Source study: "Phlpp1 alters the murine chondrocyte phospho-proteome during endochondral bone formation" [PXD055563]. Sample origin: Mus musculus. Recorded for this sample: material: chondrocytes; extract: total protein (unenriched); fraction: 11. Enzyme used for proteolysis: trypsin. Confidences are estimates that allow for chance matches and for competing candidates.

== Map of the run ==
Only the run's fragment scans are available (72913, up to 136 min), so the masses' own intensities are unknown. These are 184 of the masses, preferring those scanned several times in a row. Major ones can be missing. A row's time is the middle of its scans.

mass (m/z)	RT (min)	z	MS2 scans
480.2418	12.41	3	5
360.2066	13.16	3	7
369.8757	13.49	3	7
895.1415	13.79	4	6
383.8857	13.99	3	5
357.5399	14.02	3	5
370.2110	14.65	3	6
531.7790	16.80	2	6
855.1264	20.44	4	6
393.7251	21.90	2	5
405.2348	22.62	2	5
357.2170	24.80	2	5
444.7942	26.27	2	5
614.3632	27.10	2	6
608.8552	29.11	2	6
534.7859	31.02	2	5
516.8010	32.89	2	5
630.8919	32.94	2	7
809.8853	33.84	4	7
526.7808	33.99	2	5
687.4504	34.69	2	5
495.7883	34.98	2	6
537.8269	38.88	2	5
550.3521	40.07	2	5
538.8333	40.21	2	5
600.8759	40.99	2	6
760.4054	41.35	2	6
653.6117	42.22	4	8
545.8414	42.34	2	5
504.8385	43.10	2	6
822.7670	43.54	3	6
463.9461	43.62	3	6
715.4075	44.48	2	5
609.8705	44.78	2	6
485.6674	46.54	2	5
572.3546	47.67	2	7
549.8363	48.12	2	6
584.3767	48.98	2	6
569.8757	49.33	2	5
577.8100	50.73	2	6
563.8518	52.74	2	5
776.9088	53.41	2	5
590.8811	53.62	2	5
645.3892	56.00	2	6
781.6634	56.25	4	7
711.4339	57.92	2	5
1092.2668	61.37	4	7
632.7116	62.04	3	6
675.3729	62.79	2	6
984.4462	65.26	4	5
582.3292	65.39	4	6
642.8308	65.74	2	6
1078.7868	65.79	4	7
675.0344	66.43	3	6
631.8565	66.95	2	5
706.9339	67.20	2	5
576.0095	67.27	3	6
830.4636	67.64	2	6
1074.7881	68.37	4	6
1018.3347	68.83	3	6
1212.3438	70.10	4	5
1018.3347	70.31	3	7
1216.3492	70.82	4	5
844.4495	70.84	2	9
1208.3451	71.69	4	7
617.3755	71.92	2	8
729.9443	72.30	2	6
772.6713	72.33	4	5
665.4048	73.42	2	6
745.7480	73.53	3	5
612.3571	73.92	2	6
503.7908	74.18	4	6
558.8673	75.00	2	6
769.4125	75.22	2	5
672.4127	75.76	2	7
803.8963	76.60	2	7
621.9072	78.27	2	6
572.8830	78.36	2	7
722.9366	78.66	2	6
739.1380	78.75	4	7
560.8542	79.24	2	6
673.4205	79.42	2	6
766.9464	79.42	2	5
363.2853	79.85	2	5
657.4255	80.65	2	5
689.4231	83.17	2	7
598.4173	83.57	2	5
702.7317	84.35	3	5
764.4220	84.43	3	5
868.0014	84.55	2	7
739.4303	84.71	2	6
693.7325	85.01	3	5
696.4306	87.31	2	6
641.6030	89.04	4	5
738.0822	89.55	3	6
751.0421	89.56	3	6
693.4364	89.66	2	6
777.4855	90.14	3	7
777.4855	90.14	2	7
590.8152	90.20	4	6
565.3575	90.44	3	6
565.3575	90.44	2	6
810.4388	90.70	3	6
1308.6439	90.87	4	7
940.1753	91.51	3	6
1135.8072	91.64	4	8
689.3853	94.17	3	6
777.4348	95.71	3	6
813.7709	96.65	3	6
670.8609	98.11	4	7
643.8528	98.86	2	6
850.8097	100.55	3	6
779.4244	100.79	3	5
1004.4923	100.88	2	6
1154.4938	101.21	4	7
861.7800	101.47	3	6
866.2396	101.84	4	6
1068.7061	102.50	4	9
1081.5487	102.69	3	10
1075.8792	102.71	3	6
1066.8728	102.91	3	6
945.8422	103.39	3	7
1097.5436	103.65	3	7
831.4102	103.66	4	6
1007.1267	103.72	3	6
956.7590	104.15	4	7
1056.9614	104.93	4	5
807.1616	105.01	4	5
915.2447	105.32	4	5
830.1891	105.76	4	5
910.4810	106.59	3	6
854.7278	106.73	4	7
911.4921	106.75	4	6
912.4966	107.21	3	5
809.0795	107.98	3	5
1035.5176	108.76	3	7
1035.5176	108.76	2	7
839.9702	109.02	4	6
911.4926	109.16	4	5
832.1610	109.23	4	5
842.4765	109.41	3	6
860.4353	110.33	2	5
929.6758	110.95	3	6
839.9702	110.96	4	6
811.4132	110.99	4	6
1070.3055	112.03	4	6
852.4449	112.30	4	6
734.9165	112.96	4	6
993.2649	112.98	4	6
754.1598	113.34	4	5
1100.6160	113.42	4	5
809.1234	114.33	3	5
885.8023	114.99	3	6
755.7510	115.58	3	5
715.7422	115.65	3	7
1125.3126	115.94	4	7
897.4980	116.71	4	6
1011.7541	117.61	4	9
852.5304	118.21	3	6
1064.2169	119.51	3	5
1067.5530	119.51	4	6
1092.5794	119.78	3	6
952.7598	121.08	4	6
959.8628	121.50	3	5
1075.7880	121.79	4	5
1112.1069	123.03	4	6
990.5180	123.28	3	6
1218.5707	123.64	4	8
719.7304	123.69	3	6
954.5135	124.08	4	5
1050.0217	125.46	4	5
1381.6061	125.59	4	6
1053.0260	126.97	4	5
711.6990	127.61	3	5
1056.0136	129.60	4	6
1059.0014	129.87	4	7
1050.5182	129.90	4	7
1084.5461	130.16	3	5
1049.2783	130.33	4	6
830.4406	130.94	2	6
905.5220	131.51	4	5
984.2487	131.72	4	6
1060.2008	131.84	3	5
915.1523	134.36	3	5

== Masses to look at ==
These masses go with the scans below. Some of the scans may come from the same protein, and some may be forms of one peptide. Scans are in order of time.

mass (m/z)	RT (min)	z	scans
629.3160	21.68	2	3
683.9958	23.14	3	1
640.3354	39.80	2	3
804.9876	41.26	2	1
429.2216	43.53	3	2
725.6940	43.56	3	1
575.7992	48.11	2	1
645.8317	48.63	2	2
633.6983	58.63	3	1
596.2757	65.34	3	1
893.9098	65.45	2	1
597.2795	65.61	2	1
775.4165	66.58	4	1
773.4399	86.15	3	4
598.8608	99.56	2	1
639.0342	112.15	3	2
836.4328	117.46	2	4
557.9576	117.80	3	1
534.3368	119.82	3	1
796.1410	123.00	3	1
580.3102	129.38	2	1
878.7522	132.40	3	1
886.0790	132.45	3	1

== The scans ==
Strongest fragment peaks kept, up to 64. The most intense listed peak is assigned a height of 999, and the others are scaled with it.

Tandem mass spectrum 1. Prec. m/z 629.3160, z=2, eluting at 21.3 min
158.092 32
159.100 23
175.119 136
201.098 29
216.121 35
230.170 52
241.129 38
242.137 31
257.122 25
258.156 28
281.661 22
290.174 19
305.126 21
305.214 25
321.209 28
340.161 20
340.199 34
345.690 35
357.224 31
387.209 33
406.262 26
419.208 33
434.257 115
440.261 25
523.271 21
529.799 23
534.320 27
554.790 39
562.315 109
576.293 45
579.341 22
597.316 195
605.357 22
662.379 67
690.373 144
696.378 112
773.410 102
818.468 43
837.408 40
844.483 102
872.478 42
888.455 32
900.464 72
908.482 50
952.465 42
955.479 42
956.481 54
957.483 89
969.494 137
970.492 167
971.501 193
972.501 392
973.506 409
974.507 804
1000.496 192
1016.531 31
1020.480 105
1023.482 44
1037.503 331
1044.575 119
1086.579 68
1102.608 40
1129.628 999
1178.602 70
Peak labels:
mz,ion
158.092,y1-NH3
175.119,y1
258.156,y2-CH4SO
305.126,y2-NH3
305.214,whole tag
357.224,y3-CH4SO
406.262,a1
434.257,b1
534.320,a2
562.315,b2
597.316,precursor-CH4SO^2
662.379,a3
690.373,b3
773.410,b4-CH4SO
837.408,b4
872.478,b5-CH4SO
Ranking:
  [TMTpro]-EQQM[Oxidation]VM[Oxidation]R (prob. 0.90)

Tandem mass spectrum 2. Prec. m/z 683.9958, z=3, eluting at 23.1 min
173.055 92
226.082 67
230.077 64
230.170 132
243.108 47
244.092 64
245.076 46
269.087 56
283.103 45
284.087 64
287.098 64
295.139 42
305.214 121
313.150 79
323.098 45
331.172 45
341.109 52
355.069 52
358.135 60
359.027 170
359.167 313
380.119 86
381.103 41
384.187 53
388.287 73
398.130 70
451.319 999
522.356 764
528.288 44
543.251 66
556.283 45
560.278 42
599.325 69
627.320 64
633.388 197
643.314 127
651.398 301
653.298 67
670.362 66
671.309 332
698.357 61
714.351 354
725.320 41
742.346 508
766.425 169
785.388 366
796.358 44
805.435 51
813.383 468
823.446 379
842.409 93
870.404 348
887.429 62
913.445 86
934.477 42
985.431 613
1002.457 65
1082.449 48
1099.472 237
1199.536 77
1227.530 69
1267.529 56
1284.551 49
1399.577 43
Peak labels:
mz,ion
173.055,internal GD
230.077,internal DN
243.108,internal NQ
244.092,internal AGD
245.076,internal DE
287.098,internal GDN
295.139,internal PSQ-H2O
305.214,whole tag
313.150,internal PSQ
331.172,a3
358.135,internal DNQ
359.167,b3
384.187,internal PSQA
451.319,y1
522.356,y2
543.251,b5
633.388,y3-H2O
643.314,a6
651.398,y3
653.298,b6-H2O
671.309,b6
714.351,a7
725.320,b7-NH3
742.346,b7
766.425,y4
785.388,a8
796.358,b8-NH3
805.435,y5-H2O
813.383,b8
823.446,y5
842.409,a9
870.404,b9
934.477,y6-NH3
985.431,b10
1082.449,b11-NH3
1099.472,b11
1199.536,a12
1227.530,b12
1267.529,b13-NH3
1284.551,b13
1399.577,b14
Ranking:
  DSRPSQAAGDNQGDEAK[TMTpro] (prob. 0.99)

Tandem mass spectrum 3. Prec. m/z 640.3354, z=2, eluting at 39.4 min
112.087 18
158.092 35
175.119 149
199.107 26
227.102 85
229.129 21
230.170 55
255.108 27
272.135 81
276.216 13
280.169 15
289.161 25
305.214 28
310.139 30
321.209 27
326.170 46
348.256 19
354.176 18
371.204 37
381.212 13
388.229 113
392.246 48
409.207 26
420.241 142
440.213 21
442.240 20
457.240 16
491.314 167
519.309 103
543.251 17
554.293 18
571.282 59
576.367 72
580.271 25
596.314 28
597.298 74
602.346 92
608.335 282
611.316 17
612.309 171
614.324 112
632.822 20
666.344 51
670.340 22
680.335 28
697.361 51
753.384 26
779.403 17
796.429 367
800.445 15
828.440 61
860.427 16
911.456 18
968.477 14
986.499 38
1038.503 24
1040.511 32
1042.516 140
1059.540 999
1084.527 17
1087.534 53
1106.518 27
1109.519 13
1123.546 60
Peak labels:
mz,ion
112.087,immonium R-NH3
158.092,y1-NH3
175.119,y1
272.135,y2-NH3
289.161,y2
305.214,whole tag
326.170,internal PEV
371.204,y3-NH3
388.229,y3
392.246,a1
420.241,b1
440.213,internal PEVN
491.314,a2
519.309,b2
596.314,y5-H2O
597.298,y5-NH3
602.346,b3-CH4SO
608.335,precursor-CH4SO^2
614.324,y5
666.344,b3
697.361,y6-CH4SO
796.429,y7-CH4SO
828.440,b5-CH4SO
860.427,y7
1087.534,b7-H2O
Ranking:
  [TMTpro]-DVM[Oxidation]PEVNR (prob. 0.99)

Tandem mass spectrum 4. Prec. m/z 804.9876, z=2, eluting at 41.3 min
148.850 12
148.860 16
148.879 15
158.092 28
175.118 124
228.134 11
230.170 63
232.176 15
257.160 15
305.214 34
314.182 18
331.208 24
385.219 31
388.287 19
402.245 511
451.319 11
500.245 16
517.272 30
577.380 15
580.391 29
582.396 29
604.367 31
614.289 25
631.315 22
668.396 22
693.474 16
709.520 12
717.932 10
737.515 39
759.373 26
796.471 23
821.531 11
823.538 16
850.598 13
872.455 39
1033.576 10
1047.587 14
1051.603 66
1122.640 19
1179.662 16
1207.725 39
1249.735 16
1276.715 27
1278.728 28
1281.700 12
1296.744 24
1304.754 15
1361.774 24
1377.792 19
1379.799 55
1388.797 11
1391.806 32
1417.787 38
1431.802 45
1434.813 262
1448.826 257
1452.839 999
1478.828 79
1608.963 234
Peak labels:
mz,ion
158.092,y1-NH3
175.118,y1
228.134,internal AGV
257.160,y2-NH3
305.214,whole tag
314.182,y3-NH3
331.208,y3
385.219,y4-NH3
402.245,y4
500.245,y5-NH3
517.272,y5
604.367,b5^2
614.289,y6-NH3
631.315,y6
668.396,b7^2
709.520,a1
717.932,b8^2
737.515,b1
759.373,y7
796.471,precursor-NH3^2
850.598,b2
872.455,y8
1207.725,b5
1608.963,precursor
Ranking:
  [TMTpro]-K[TMTpro]IQNDAGVR (prob. 0.99)

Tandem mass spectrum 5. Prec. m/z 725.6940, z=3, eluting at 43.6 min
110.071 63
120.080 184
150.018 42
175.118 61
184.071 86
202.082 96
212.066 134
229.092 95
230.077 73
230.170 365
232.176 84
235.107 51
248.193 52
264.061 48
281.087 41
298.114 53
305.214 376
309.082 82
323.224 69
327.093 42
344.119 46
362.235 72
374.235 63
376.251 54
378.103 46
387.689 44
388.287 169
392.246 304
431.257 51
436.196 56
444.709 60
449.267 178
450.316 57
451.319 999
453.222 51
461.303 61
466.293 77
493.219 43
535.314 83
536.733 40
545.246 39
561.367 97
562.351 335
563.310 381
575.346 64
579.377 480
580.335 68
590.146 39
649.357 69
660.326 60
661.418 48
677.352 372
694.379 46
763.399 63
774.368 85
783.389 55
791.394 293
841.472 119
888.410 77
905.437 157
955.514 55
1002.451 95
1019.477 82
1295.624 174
Peak labels:
mz,ion
120.080,immonium F
184.071,internal NS-H2O
202.082,internal NS
229.092,internal NN
230.077,internal ND
305.214,whole tag
344.119,internal NND
392.246,b1
431.257,b2-H2O
449.267,b2
451.319,y1
535.314,a3
561.367,y2-H2O
562.351,y2-NH3
563.310,b3
579.377,y2
649.357,a4
660.326,b4-NH3
677.352,b4
763.399,a5
774.368,b5-NH3
791.394,b5
841.472,y4
888.410,b6-NH3
905.437,b6
955.514,y5
1002.451,b7-NH3
1019.477,b7
Ranking:
  [TMTpro]-SGNNNNNSNNDFQK[TMTpro] (prob. 0.99)

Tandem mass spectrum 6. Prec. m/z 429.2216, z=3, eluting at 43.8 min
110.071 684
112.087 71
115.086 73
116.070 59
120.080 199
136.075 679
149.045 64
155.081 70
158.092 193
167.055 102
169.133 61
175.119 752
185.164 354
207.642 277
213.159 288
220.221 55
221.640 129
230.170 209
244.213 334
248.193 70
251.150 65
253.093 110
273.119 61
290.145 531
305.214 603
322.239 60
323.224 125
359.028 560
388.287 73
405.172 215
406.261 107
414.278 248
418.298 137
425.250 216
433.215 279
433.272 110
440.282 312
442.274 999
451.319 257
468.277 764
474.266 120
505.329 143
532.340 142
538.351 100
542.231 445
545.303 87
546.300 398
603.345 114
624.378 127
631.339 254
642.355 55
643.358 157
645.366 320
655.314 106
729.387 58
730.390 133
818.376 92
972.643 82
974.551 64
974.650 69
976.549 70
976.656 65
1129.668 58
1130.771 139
Peak labels:
mz,ion
110.071,immonium H
112.087,immonium R-NH3
136.075,immonium Y
158.092,y1-NH3
175.119,y1
273.119,y2-NH3
290.145,y2
305.214,whole tag
405.172,y3
440.282,a1
468.277,b1
542.231,y4
603.345,a2
631.339,b2
655.314,y5
818.376,y6
Ranking:
  [TMTpro]-YYLHDDR (prob. 0.99)

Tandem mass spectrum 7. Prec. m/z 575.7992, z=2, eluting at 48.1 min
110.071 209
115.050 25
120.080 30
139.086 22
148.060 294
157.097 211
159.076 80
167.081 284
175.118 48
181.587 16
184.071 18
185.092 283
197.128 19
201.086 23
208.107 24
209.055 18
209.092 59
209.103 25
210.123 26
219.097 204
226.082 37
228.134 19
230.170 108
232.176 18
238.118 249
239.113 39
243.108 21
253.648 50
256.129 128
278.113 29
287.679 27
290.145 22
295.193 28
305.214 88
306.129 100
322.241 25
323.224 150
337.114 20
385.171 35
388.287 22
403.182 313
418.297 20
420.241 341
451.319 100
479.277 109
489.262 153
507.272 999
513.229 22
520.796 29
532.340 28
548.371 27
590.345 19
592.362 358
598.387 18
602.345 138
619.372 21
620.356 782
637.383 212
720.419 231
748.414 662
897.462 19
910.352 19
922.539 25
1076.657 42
Peak labels:
mz,ion
148.060,y1
157.097,internal PS-CO
159.076,internal SA
167.081,internal PS-H2O
185.092,internal PS
201.086,y2-H2O
219.097,y2
238.118,internal PSA-H2O
256.129,internal PSA
305.214,whole tag
306.129,y3
385.171,y4-H2O
403.182,y4
420.241,b1
479.277,a2
489.262,b2-H2O
507.272,b2
513.229,y5-H2O
592.362,a3
602.345,b3-H2O
620.356,b3
720.419,a4
748.414,b4
Ranking:
  [TMTpro]-DSLQPSAE (prob. 0.99)

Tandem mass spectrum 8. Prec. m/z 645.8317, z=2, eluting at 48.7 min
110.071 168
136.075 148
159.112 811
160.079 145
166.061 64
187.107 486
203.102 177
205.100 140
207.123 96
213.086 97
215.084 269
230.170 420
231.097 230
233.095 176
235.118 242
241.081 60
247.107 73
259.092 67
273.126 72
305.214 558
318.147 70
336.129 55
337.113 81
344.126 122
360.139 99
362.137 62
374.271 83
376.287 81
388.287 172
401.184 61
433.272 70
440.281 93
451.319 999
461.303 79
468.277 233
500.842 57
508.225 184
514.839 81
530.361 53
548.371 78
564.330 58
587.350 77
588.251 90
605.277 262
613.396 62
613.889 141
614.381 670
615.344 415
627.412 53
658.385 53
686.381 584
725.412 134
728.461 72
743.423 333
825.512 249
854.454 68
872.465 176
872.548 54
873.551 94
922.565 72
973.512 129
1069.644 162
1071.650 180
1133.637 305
Peak labels:
mz,ion
136.075,immonium Y
159.112,a2
187.107,b2
305.214,whole tag
318.147,b3
344.126,internal MTE-H2O
360.139,internal TEE
362.137,internal MTE
401.184,b4-H2O
451.319,y1
614.381,y2
725.412,y3-H2O
743.423,y3
854.454,y4-H2O
872.465,y4
973.512,y5
Ranking:
  SVMTEEYK[TMTpro] (prob. 0.99)

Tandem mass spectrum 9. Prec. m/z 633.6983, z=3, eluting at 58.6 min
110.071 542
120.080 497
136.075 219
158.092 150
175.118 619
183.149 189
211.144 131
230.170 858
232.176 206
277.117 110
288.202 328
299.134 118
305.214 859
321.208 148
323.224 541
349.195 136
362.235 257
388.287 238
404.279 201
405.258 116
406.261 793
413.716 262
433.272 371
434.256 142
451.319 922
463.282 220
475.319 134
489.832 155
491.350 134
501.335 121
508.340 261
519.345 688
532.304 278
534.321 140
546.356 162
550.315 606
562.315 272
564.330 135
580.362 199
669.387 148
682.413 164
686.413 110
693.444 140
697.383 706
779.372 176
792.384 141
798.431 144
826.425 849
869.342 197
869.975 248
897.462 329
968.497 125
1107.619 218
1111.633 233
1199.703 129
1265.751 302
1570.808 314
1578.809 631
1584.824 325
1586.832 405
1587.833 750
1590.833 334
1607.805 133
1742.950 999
Peak labels:
mz,ion
158.092,y1-NH3
175.118,y1
305.214,whole tag
433.272,b1
489.832,b3^2
546.356,b2
682.413,b6^2
792.384,y6
Ranking:
  [TMTpro]-QLK[TMTpro]EQQMVMR (prob. 0.85)

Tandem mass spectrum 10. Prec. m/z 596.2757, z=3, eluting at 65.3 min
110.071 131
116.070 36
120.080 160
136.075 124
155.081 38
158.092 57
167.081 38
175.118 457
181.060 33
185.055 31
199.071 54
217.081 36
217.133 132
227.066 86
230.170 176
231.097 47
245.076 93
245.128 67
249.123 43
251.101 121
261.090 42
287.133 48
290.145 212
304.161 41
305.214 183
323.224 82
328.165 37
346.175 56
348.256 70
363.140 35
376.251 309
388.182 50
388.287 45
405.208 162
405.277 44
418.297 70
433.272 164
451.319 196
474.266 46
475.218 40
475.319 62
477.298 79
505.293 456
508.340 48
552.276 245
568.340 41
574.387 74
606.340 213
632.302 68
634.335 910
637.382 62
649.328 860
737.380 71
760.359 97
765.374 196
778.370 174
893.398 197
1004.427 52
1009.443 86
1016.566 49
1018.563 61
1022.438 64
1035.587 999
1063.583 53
Peak labels:
mz,ion
120.080,immonium F
158.092,y1-NH3
175.118,y1
217.081,internal ED-CO
217.133,internal PF-CO
227.066,internal ED-H2O
231.097,internal TE
245.076,internal ED
245.128,internal PF
249.123,internal FT
261.090,internal EM
287.133,y2-NH3
304.161,y2
305.214,whole tag
328.165,internal PFT-H2O
346.175,internal PFT
348.256,a1
376.251,b1
388.182,y3-NH3
405.208,y3
475.218,internal EPFT
477.298,a2
505.293,b2
552.276,y4
606.340,a3
632.302,y5-NH3
634.335,b3
649.328,y5
737.380,a4
760.359,y6-H2O
765.374,b4
778.370,y6
893.398,y7
1004.427,y8-H2O
1009.443,b6
1022.438,y8
Ranking:
  [TMTpro]-AEEMEDEPFTER (prob. 0.99)

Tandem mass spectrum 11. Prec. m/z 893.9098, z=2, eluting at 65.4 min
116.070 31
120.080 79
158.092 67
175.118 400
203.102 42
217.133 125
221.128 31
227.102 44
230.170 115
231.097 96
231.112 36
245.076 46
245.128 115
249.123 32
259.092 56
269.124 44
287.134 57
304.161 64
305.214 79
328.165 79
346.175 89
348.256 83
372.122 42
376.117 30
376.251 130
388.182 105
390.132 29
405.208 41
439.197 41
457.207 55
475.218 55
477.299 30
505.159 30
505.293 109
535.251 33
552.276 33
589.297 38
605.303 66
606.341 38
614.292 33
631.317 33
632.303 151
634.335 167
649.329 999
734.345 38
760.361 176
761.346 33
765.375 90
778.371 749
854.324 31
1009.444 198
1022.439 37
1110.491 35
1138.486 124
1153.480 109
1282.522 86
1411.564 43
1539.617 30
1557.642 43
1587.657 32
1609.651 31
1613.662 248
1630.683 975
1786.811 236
Same neutral mass as scan 10, in a different charge state and at about the same time. Recurring here: scan 10's b6, y1, y2, y3, y4, y5, y6 and y8.
Peak labels:
mz,ion
120.080,immonium F
158.092,y1-NH3
175.118,y1
203.102,internal TE-CO
217.133,internal PF-CO
221.128,internal FT-CO
227.102,internal EP
231.097,internal TE
231.112,internal FT-H2O
245.076,internal ED
245.128,internal PF
249.123,internal FT
259.092,internal EE
287.134,y2-NH3
304.161,y2
305.214,whole tag
328.165,internal PFT-H2O
346.175,internal PFT
348.256,a1
372.122,internal EEM-H2O
376.117,internal MED
376.251,b1
388.182,y3-NH3
390.132,internal EEM
405.208,y3
475.218,internal EPFT
477.299,a2
505.159,internal EMED
505.293,b2
535.251,y4-NH3
552.276,y4
606.341,a3
631.317,y5-H2O
632.303,y5-NH3
634.335,b3
649.329,y5
760.361,y6-H2O
761.346,y6-NH3
765.375,b4
778.371,y6
1009.444,b6
1022.439,y8
1110.491,a7
1138.486,b7
1153.480,y9
1282.522,y10
1411.564,y11
1786.811,precursor
Ranking:
  [TMTpro]-AEEMEDEPFTER (prob. 0.99)

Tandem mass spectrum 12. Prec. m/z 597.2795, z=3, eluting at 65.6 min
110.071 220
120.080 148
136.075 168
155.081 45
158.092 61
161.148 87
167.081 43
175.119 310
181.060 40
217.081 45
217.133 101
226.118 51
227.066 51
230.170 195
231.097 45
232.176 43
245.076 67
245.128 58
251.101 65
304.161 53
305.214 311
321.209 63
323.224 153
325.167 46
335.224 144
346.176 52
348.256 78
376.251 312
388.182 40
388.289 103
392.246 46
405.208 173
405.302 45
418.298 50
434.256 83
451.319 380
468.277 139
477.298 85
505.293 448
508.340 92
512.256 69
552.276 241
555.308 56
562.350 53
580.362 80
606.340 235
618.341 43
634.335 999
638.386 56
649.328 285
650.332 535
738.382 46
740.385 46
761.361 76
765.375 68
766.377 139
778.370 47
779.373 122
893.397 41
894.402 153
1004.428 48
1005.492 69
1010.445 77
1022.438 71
Peak labels:
mz,ion
120.080,immonium F
158.092,y1-NH3
175.119,y1
217.081,internal ED-CO
217.133,internal PF-CO
227.066,internal ED-H2O
231.097,internal TE
245.076,internal ED
245.128,internal PF
304.161,y2
305.214,whole tag
325.167,y5^2
346.176,internal PFT
348.256,a1
376.251,b1
388.182,y3-NH3
405.208,y3
477.298,a2
505.293,b2
552.276,y4
606.340,a3
634.335,b3
649.328,y5
650.332,y5 iso1
765.375,b4
766.377,b4 iso1
778.370,y6
779.373,y6 iso1
893.397,y7
894.402,y7 iso1
1004.428,y8-H2O
1022.438,y8
Ranking:
  [TMTpro]-AEEMEDEPFTER picked at isotope +3 (prob. 0.99)

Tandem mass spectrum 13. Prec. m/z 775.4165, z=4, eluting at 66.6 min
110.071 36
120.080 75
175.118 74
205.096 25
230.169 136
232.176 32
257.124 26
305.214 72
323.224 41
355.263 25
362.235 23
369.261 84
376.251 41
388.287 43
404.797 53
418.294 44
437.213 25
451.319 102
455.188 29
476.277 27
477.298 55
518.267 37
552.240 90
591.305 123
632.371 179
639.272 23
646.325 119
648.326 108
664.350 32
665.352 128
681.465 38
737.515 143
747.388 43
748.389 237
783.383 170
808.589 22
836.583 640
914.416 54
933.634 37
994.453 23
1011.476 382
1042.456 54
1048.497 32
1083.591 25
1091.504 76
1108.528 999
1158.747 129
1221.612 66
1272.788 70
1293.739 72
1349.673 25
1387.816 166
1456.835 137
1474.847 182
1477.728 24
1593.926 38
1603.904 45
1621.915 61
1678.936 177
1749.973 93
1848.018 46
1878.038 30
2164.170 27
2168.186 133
Peak labels:
mz,ion
110.071,immonium H
120.080,immonium F
175.118,y1
205.096,internal FG
257.124,internal QQ
305.214,whole tag
369.261,b1^2
437.213,internal PPQN
455.188,internal PQND
518.267,y4
552.240,internal PPQND
639.272,internal PPQNDS
646.325,y5
737.515,b1
783.383,y6
808.589,a2
836.583,b2
914.416,y7
933.634,b3
994.453,y8-NH3
1011.476,y8
1091.504,y9-NH3
1108.528,y9
1158.747,b5
1221.612,y10
1272.788,b6
1349.673,y11
1387.816,b7
1456.835,b8-H2O
1474.847,b8
1477.728,y13
1593.926,a9
1603.904,b9-H2O
1621.915,b9
1678.936,b10
1749.973,b11
1878.038,b12
2168.186,b15-NH3
Ranking:
  [TMTpro]-K[TMTpro]VPPQNDSFGAQLPPMHQQQSR (prob. 0.99)

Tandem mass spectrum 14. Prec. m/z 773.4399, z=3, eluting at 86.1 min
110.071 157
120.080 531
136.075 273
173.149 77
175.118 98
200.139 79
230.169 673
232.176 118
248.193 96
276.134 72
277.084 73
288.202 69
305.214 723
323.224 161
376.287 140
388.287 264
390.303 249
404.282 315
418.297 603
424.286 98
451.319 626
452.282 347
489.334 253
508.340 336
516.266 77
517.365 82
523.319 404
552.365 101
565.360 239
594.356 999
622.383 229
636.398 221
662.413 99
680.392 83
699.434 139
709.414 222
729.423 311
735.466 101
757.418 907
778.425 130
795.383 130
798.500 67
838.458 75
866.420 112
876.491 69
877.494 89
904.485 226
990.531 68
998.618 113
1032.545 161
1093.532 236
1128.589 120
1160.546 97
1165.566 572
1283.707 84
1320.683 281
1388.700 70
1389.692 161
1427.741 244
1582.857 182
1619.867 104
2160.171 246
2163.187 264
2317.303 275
Peak labels:
mz,ion
120.080,immonium F
305.214,whole tag
376.287,a1
404.282,b1
451.319,y1
552.365,y2
680.392,b3
699.434,y3
798.500,y4
990.531,b6-NH3
998.618,y6
1320.683,b9
1389.692,b10-H2O
1619.867,b12
Ranking:
  [TMTpro]-VFEGNRPTN[Deamidated]SIVFTK[TMTpro] (prob. 0.90)
  [TMTpro]-VFEGN[Deamidated]RPTNSIVFTK[TMTpro] (prob. 0.05)

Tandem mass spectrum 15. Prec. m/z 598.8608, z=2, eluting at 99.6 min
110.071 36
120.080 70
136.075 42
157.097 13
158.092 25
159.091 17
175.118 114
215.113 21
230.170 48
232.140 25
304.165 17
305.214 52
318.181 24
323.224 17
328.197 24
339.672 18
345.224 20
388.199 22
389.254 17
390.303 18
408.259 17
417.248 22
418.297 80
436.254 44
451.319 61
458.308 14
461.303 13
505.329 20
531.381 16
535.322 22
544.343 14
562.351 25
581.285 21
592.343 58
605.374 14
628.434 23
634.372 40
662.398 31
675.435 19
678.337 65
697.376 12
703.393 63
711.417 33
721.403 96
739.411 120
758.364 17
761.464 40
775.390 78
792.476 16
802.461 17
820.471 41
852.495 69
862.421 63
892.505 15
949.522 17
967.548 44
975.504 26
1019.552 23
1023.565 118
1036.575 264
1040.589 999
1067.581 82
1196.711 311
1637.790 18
Peak labels:
mz,ion
120.080,immonium F
158.092,y1-NH3
175.118,y1
215.113,y2-NH3
232.140,y2
304.165,internal VGF
305.214,whole tag
318.181,internal GFI
328.197,y3-NH3
345.224,y3
408.259,a1
417.248,internal VGFI
436.254,b1
458.308,y4
535.322,b2
592.343,b3
605.374,y5
662.398,y6
711.417,a4
721.403,b4-H2O
739.411,b4
761.464,y7
852.495,b5
1196.711,precursor
Ranking:
  [TMTpro]-MVGFIIGR (prob. 0.99)

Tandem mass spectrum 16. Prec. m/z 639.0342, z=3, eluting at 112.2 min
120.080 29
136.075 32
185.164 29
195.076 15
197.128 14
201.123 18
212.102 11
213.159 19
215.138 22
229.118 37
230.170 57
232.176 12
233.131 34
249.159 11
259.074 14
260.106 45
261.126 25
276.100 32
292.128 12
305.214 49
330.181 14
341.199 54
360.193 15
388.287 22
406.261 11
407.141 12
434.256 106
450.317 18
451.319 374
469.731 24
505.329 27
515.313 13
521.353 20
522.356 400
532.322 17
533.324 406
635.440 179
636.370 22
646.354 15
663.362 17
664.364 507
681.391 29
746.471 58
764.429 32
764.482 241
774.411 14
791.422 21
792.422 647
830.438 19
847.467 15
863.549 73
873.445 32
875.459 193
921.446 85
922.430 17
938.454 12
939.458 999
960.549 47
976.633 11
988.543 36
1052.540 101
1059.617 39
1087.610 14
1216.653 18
Peak labels:
mz,ion
185.164,internal LV-CO
201.123,internal VE-CO
213.159,internal LV
229.118,internal VE
233.131,internal M[Oxidation]L-CO
260.106,internal MQ
261.126,internal M[Oxidation]L
276.100,internal QM[Oxidation]
305.214,whole tag
360.193,internal M[Oxidation]LV
406.261,a1
407.141,internal MQM[Oxidation]
434.256,b1
451.319,y1
505.329,a2
515.313,b2-H2O
522.356,y2
533.324,b2
635.440,y3
636.370,a3
646.354,b3-H2O
664.364,b3
746.471,y4-H2O
764.429,a4
764.482,y4
774.411,b4-H2O
792.422,b4
863.549,y5
875.459,b5-CH4SO
921.446,b5-H2O
922.430,b5-NH3
939.458,b5
976.633,y6
988.543,b6-CH4SO
1052.540,b6
1087.610,b7-CH4SO
1216.653,b8-CH4SO
Ranking:
  [TMTpro]-EVMQM[Oxidation]LVELAK[TMTpro] (prob. 0.99)

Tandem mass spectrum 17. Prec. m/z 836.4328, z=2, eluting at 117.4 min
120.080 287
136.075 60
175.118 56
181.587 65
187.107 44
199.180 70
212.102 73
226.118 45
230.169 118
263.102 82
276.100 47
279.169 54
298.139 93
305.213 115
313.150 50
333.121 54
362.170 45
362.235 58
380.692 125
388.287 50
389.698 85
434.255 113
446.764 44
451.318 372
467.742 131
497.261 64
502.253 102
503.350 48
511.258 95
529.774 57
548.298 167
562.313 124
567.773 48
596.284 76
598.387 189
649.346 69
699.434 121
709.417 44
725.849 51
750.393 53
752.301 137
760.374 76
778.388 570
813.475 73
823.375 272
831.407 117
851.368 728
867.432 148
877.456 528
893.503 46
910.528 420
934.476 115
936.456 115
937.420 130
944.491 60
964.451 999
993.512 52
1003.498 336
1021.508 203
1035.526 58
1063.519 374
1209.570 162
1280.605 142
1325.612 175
Peak labels:
mz,ion
120.080,immonium F
276.100,internal GSM
279.169,y2
305.213,whole tag
333.121,internal GSMG
434.255,b1
562.313,b2
649.346,b3
750.393,a4
760.374,b4-H2O
778.388,b4
877.456,b5
934.476,b6
993.512,a7
1003.498,b7-H2O
1021.508,b7
1209.570,b9
1280.605,b10
Ranking:
  [TMTpro]-EQSEVGSMGALLF (prob. 0.99)

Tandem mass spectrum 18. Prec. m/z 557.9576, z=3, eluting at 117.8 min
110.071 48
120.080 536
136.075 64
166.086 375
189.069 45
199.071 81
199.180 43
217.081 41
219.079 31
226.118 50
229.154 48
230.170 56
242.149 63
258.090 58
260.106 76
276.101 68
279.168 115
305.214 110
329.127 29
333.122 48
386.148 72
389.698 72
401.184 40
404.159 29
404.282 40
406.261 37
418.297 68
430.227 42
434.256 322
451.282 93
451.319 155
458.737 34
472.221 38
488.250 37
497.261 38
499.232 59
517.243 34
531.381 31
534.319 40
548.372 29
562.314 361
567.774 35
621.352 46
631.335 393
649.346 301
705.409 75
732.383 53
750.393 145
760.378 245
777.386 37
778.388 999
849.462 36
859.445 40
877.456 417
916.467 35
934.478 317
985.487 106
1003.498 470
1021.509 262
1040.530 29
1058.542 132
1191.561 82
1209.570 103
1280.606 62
The same neutral mass as scan 17, at another charge and at about the same time. Shared peaks include scan 17's b3, b4, b5, b6, b7, b9, b10 and y2.
Peak labels:
mz,ion
120.080,immonium F
166.086,y1
189.069,internal MG
199.071,internal SE-H2O
217.081,internal SE
219.079,internal SM
242.149,internal GAL
258.090,internal GSM-H2O
260.106,internal MGA
276.101,internal GSM
279.168,y2
305.214,whole tag
333.122,internal GSMG
406.261,a1
434.256,b1
534.319,a2
562.314,b2
621.352,a3
631.335,b3-H2O
649.346,b3
750.393,a4
760.378,b4-H2O
778.388,b4
849.462,a5
859.445,b5-H2O
877.456,b5
916.467,b6-H2O
934.478,b6
1003.498,b7-H2O
1021.509,b7
1191.561,b9-H2O
1209.570,b9
1280.606,b10
Ranking:
  [TMTpro]-EQSEVGSMGALLF (prob. 0.99)

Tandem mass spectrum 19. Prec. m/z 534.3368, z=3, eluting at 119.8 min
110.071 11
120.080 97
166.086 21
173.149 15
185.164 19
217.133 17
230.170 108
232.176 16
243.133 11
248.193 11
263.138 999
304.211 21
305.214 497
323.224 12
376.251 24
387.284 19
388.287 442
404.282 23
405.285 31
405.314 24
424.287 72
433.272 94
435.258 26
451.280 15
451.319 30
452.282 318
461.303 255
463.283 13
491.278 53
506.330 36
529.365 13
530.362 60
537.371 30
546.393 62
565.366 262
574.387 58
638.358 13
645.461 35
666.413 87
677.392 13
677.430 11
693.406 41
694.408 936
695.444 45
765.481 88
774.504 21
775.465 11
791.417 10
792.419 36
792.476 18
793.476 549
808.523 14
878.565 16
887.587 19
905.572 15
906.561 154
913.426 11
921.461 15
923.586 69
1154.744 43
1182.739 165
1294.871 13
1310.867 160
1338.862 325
Peak labels:
mz,ion
120.080,immonium F
166.086,y1
243.133,internal LE
263.138,y2
305.214,whole tag
424.287,a1
452.282,b1
530.362,internal K[TMTpro]P
537.371,a2
546.393,internal IK[TMTpro]
565.366,b2
645.461,internal VIK[TMTpro]
666.413,a3
677.430,y3-H2O
694.408,b3
695.444,y3
765.481,a4
774.504,internal EVIK[TMTpro]
775.465,b4-H2O
793.476,b4
808.523,y4
878.565,a5
906.561,b5
1310.867,a6
1338.862,b6
Ranking:
  [TMTpro]-FLEVIK[TMTpro]PF (prob. 0.99)

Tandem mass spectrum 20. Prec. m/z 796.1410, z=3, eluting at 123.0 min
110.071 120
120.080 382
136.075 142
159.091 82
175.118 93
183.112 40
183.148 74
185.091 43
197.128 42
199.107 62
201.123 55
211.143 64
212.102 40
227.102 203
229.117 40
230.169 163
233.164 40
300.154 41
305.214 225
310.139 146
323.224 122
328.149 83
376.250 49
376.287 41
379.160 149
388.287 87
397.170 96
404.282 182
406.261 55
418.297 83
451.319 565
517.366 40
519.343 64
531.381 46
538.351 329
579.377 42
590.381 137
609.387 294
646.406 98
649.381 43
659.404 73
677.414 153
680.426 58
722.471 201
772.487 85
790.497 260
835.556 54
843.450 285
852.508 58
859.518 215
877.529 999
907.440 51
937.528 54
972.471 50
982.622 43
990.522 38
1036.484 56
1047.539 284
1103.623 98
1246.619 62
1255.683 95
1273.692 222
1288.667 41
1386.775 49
Peak labels:
mz,ion
120.080,immonium F
183.112,internal SL-H2O
185.091,internal SP
199.107,internal PE-CO
201.123,internal SL
227.102,internal PE
305.214,whole tag
310.139,internal PET-H2O
328.149,internal PET
406.261,b1
451.319,y1
519.343,b2
538.351,y2
590.381,b3
609.387,y3
659.404,b4-H2O
677.414,b4
722.471,y4
772.487,b5-H2O
790.497,b5
835.556,y5
859.518,b6-H2O
877.529,b6
982.622,y6
1103.623,b8
1273.692,b10-H2O
1386.775,b11-H2O
Ranking:
  [TMTpro]-TLASLSPETSLFIIASK[TMTpro] (prob. 0.99)

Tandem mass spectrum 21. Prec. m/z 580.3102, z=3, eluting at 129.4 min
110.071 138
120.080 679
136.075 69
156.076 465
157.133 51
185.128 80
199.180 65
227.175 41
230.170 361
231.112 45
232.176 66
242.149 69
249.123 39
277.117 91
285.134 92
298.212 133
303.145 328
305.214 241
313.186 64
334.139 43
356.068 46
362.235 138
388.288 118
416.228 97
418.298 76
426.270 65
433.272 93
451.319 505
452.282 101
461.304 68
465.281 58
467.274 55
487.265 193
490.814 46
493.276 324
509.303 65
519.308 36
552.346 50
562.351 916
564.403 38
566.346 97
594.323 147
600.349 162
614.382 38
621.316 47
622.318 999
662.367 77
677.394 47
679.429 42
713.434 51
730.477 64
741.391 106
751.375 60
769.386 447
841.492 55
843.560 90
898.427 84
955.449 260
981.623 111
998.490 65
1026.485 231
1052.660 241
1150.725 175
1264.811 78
Peak labels:
mz,ion
110.071,immonium H
120.080,immonium F
156.076,y1
157.133,internal AI-CO
185.128,internal AI
199.180,internal II-CO
227.175,internal II
242.149,internal GAI
249.123,internal EF-CO
277.117,internal EF
285.134,y2-H2O
298.212,internal AII
303.145,y2
305.214,whole tag
334.139,internal FEG
362.235,b1
416.228,y3
465.281,a2
487.265,y4
493.276,b2
594.323,a3
600.349,y5
622.318,b3
713.434,y6
741.391,a4
751.375,b4-H2O
769.386,b4
841.492,y8
898.427,b5
955.449,b6
998.490,a7
1026.485,b7
Ranking:
  [TMTpro]-GMEFEGAIIALFH (prob. 0.99)

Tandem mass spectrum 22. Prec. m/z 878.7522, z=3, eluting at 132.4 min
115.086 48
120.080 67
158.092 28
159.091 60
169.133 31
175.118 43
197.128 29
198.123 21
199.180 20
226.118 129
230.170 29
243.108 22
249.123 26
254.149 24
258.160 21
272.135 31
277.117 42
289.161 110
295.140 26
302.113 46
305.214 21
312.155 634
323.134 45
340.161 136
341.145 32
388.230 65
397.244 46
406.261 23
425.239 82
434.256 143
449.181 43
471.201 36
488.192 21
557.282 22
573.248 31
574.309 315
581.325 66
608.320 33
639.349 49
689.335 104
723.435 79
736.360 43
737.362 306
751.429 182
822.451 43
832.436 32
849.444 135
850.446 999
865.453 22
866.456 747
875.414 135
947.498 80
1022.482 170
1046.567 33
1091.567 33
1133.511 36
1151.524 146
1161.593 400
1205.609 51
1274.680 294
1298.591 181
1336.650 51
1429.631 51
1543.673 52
Peak labels:
mz,ion
120.080,immonium F
158.092,y1-NH3
159.091,immonium W
175.118,y1
198.123,internal PQ-CO
226.118,internal PQ
243.108,internal QN
249.123,internal FE-CO
272.135,y3-NH3
277.117,internal FE
289.161,y3
302.113,internal WD
305.214,whole tag
340.161,internal PQN
341.145,internal DPQ
388.230,y4
406.261,a1
434.256,b1
449.181,internal FWD
471.201,internal PQNM
488.192,internal WDW
557.282,y5-NH3
574.309,y5
581.325,b2
689.335,y6
723.435,a4
751.429,b4
866.456,b5
875.414,y7
1022.482,y8
1091.567,b7
1133.511,y9-H2O
1151.524,y9
1205.609,b8
1298.591,y10
1336.650,b9
1429.631,y11
1543.673,y12
Ranking:
  [TMTpro]-EFGIDPQNMFEFWDWVGGR (prob. 0.99)

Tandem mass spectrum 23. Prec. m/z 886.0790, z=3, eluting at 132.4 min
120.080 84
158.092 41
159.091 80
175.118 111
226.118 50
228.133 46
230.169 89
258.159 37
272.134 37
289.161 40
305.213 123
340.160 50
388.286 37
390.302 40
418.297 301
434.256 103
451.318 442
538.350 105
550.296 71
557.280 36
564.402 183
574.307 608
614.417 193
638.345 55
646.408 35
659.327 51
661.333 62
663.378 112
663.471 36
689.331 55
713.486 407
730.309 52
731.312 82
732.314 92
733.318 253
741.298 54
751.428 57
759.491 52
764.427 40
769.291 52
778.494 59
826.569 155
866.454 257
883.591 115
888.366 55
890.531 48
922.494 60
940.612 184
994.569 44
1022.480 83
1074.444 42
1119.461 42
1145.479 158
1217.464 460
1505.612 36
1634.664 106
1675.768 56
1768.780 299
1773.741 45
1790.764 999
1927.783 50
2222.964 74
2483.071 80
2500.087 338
Against scan 22, the neutral mass is about 21.98 Da heavier. The peaks in common include that scan's b1, b4, b5, y1, y3, y5, y6 and y8.
Peak labels:
mz,ion
120.080,immonium F
158.092,y1-NH3
159.091,immonium W
175.118,y1
272.134,y3-NH3
289.161,y3
305.213,whole tag
340.160,internal PQN
434.256,b1
557.280,y5-NH3
574.307,y5
638.345,b3
689.331,y6
751.428,b4
769.291,internal PQNMFE[Cation:Na]
866.454,b5
1022.480,y8
1773.741,y14-NH3
1790.764,y14
2222.964,y18
Ranking:
  [TMTpro]-EFGIDPQNMFEFWDWVGGR with a sodium ion in place of a proton (+21.982 Da); the site is not settled (prob. 0.90)

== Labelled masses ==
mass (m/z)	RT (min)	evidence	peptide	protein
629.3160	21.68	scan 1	[TMTpro]-EQQM[Oxidation]VM[Oxidation]R	Sec61a1 (or a close relative)
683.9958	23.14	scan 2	DSRPSQAAGDNQGDEAK[TMTpro]	Thrap3
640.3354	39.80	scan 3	[TMTpro]-DVM[Oxidation]PEVNR	Gpi
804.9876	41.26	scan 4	[TMTpro]-K[TMTpro]IQNDAGVR	Fubp1 (or a close relative)
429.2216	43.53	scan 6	[TMTpro]-YYLHDDR	Thrap3
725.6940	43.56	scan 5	[TMTpro]-SGNNNNNSNNDFQK[TMTpro]	Thrap3
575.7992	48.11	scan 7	[TMTpro]-DSLQPSAE	Thrap3
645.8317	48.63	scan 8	SVMTEEYK[TMTpro]	Fubp1
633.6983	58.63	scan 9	[TMTpro]-QLK[TMTpro]EQQMVMR	Sec61a1 (or a close relative)
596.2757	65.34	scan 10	[TMTpro]-AEEMEDEPFTER	Thrap3
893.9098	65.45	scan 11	[TMTpro]-AEEMEDEPFTER	Thrap3
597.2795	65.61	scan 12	[TMTpro]-AEEMEDEPFTER picked at isotope +3	Thrap3
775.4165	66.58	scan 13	[TMTpro]-K[TMTpro]VPPQNDSFGAQLPPMHQQQSR	Fubp1
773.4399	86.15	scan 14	[TMTpro]-VFEGNRPTN[Deamidated]SIVFTK[TMTpro] (site uncertain)	Gpi
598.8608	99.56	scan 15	[TMTpro]-MVGFIIGR	Fubp1
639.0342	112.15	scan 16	[TMTpro]-EVMQM[Oxidation]LVELAK[TMTpro]	Gpi
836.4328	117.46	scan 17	[TMTpro]-EQSEVGSMGALLF	Sec61a1
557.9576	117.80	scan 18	[TMTpro]-EQSEVGSMGALLF	Sec61a1
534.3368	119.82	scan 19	[TMTpro]-FLEVIK[TMTpro]PF	Sec61a1 (or a close relative)
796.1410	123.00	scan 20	[TMTpro]-TLASLSPETSLFIIASK[TMTpro]	Gpi
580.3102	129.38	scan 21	[TMTpro]-GMEFEGAIIALFH	Sec61a1
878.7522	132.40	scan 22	[TMTpro]-EFGIDPQNMFEFWDWVGGR	Gpi
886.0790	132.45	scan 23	[TMTpro]-EFGIDPQNMFEFWDWVGGR with a sodium ion in place of a proton (+21.982 Da); the site is not settled	Gpi

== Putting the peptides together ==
- Scans 1, 9, 17, 18, 19 and 21: 5 peptides of Protein transport protein Sec61 subunit alpha isoform 1 (Sec61a1, P61620). These scans cover residues 5-12, 206-218, 393-402 and 464-476 of its 476 residues. 3 of the peptides could also come from a close relative.
- Scans 2, 5, 6, 7, 10, 11 and 12: 5 peptides of Thyroid hormone receptor-associated protein 3 (Thrap3, Q569Z6). These scans cover residues 186-202, 482-493, 845-858, 876-882 and 944-951 of its 951 residues.
- Scans 3, 14, 16, 20, 22 and 23: 5 peptides of Glucose-6-phosphate isomerase (Gpi, P06745). These scans cover residues 63-73, 117-124, 195-211, 255-273 and 467-481 of its 558 residues.
- Scans 4, 8, 13 and 15: 4 peptides of Far upstream element-binding protein 1 (Fubp1, Q91WJ8). These scans cover residues 73-102, 107-114 and 296-304 of its 651 residues. 1 of the peptides could also come from a close relative.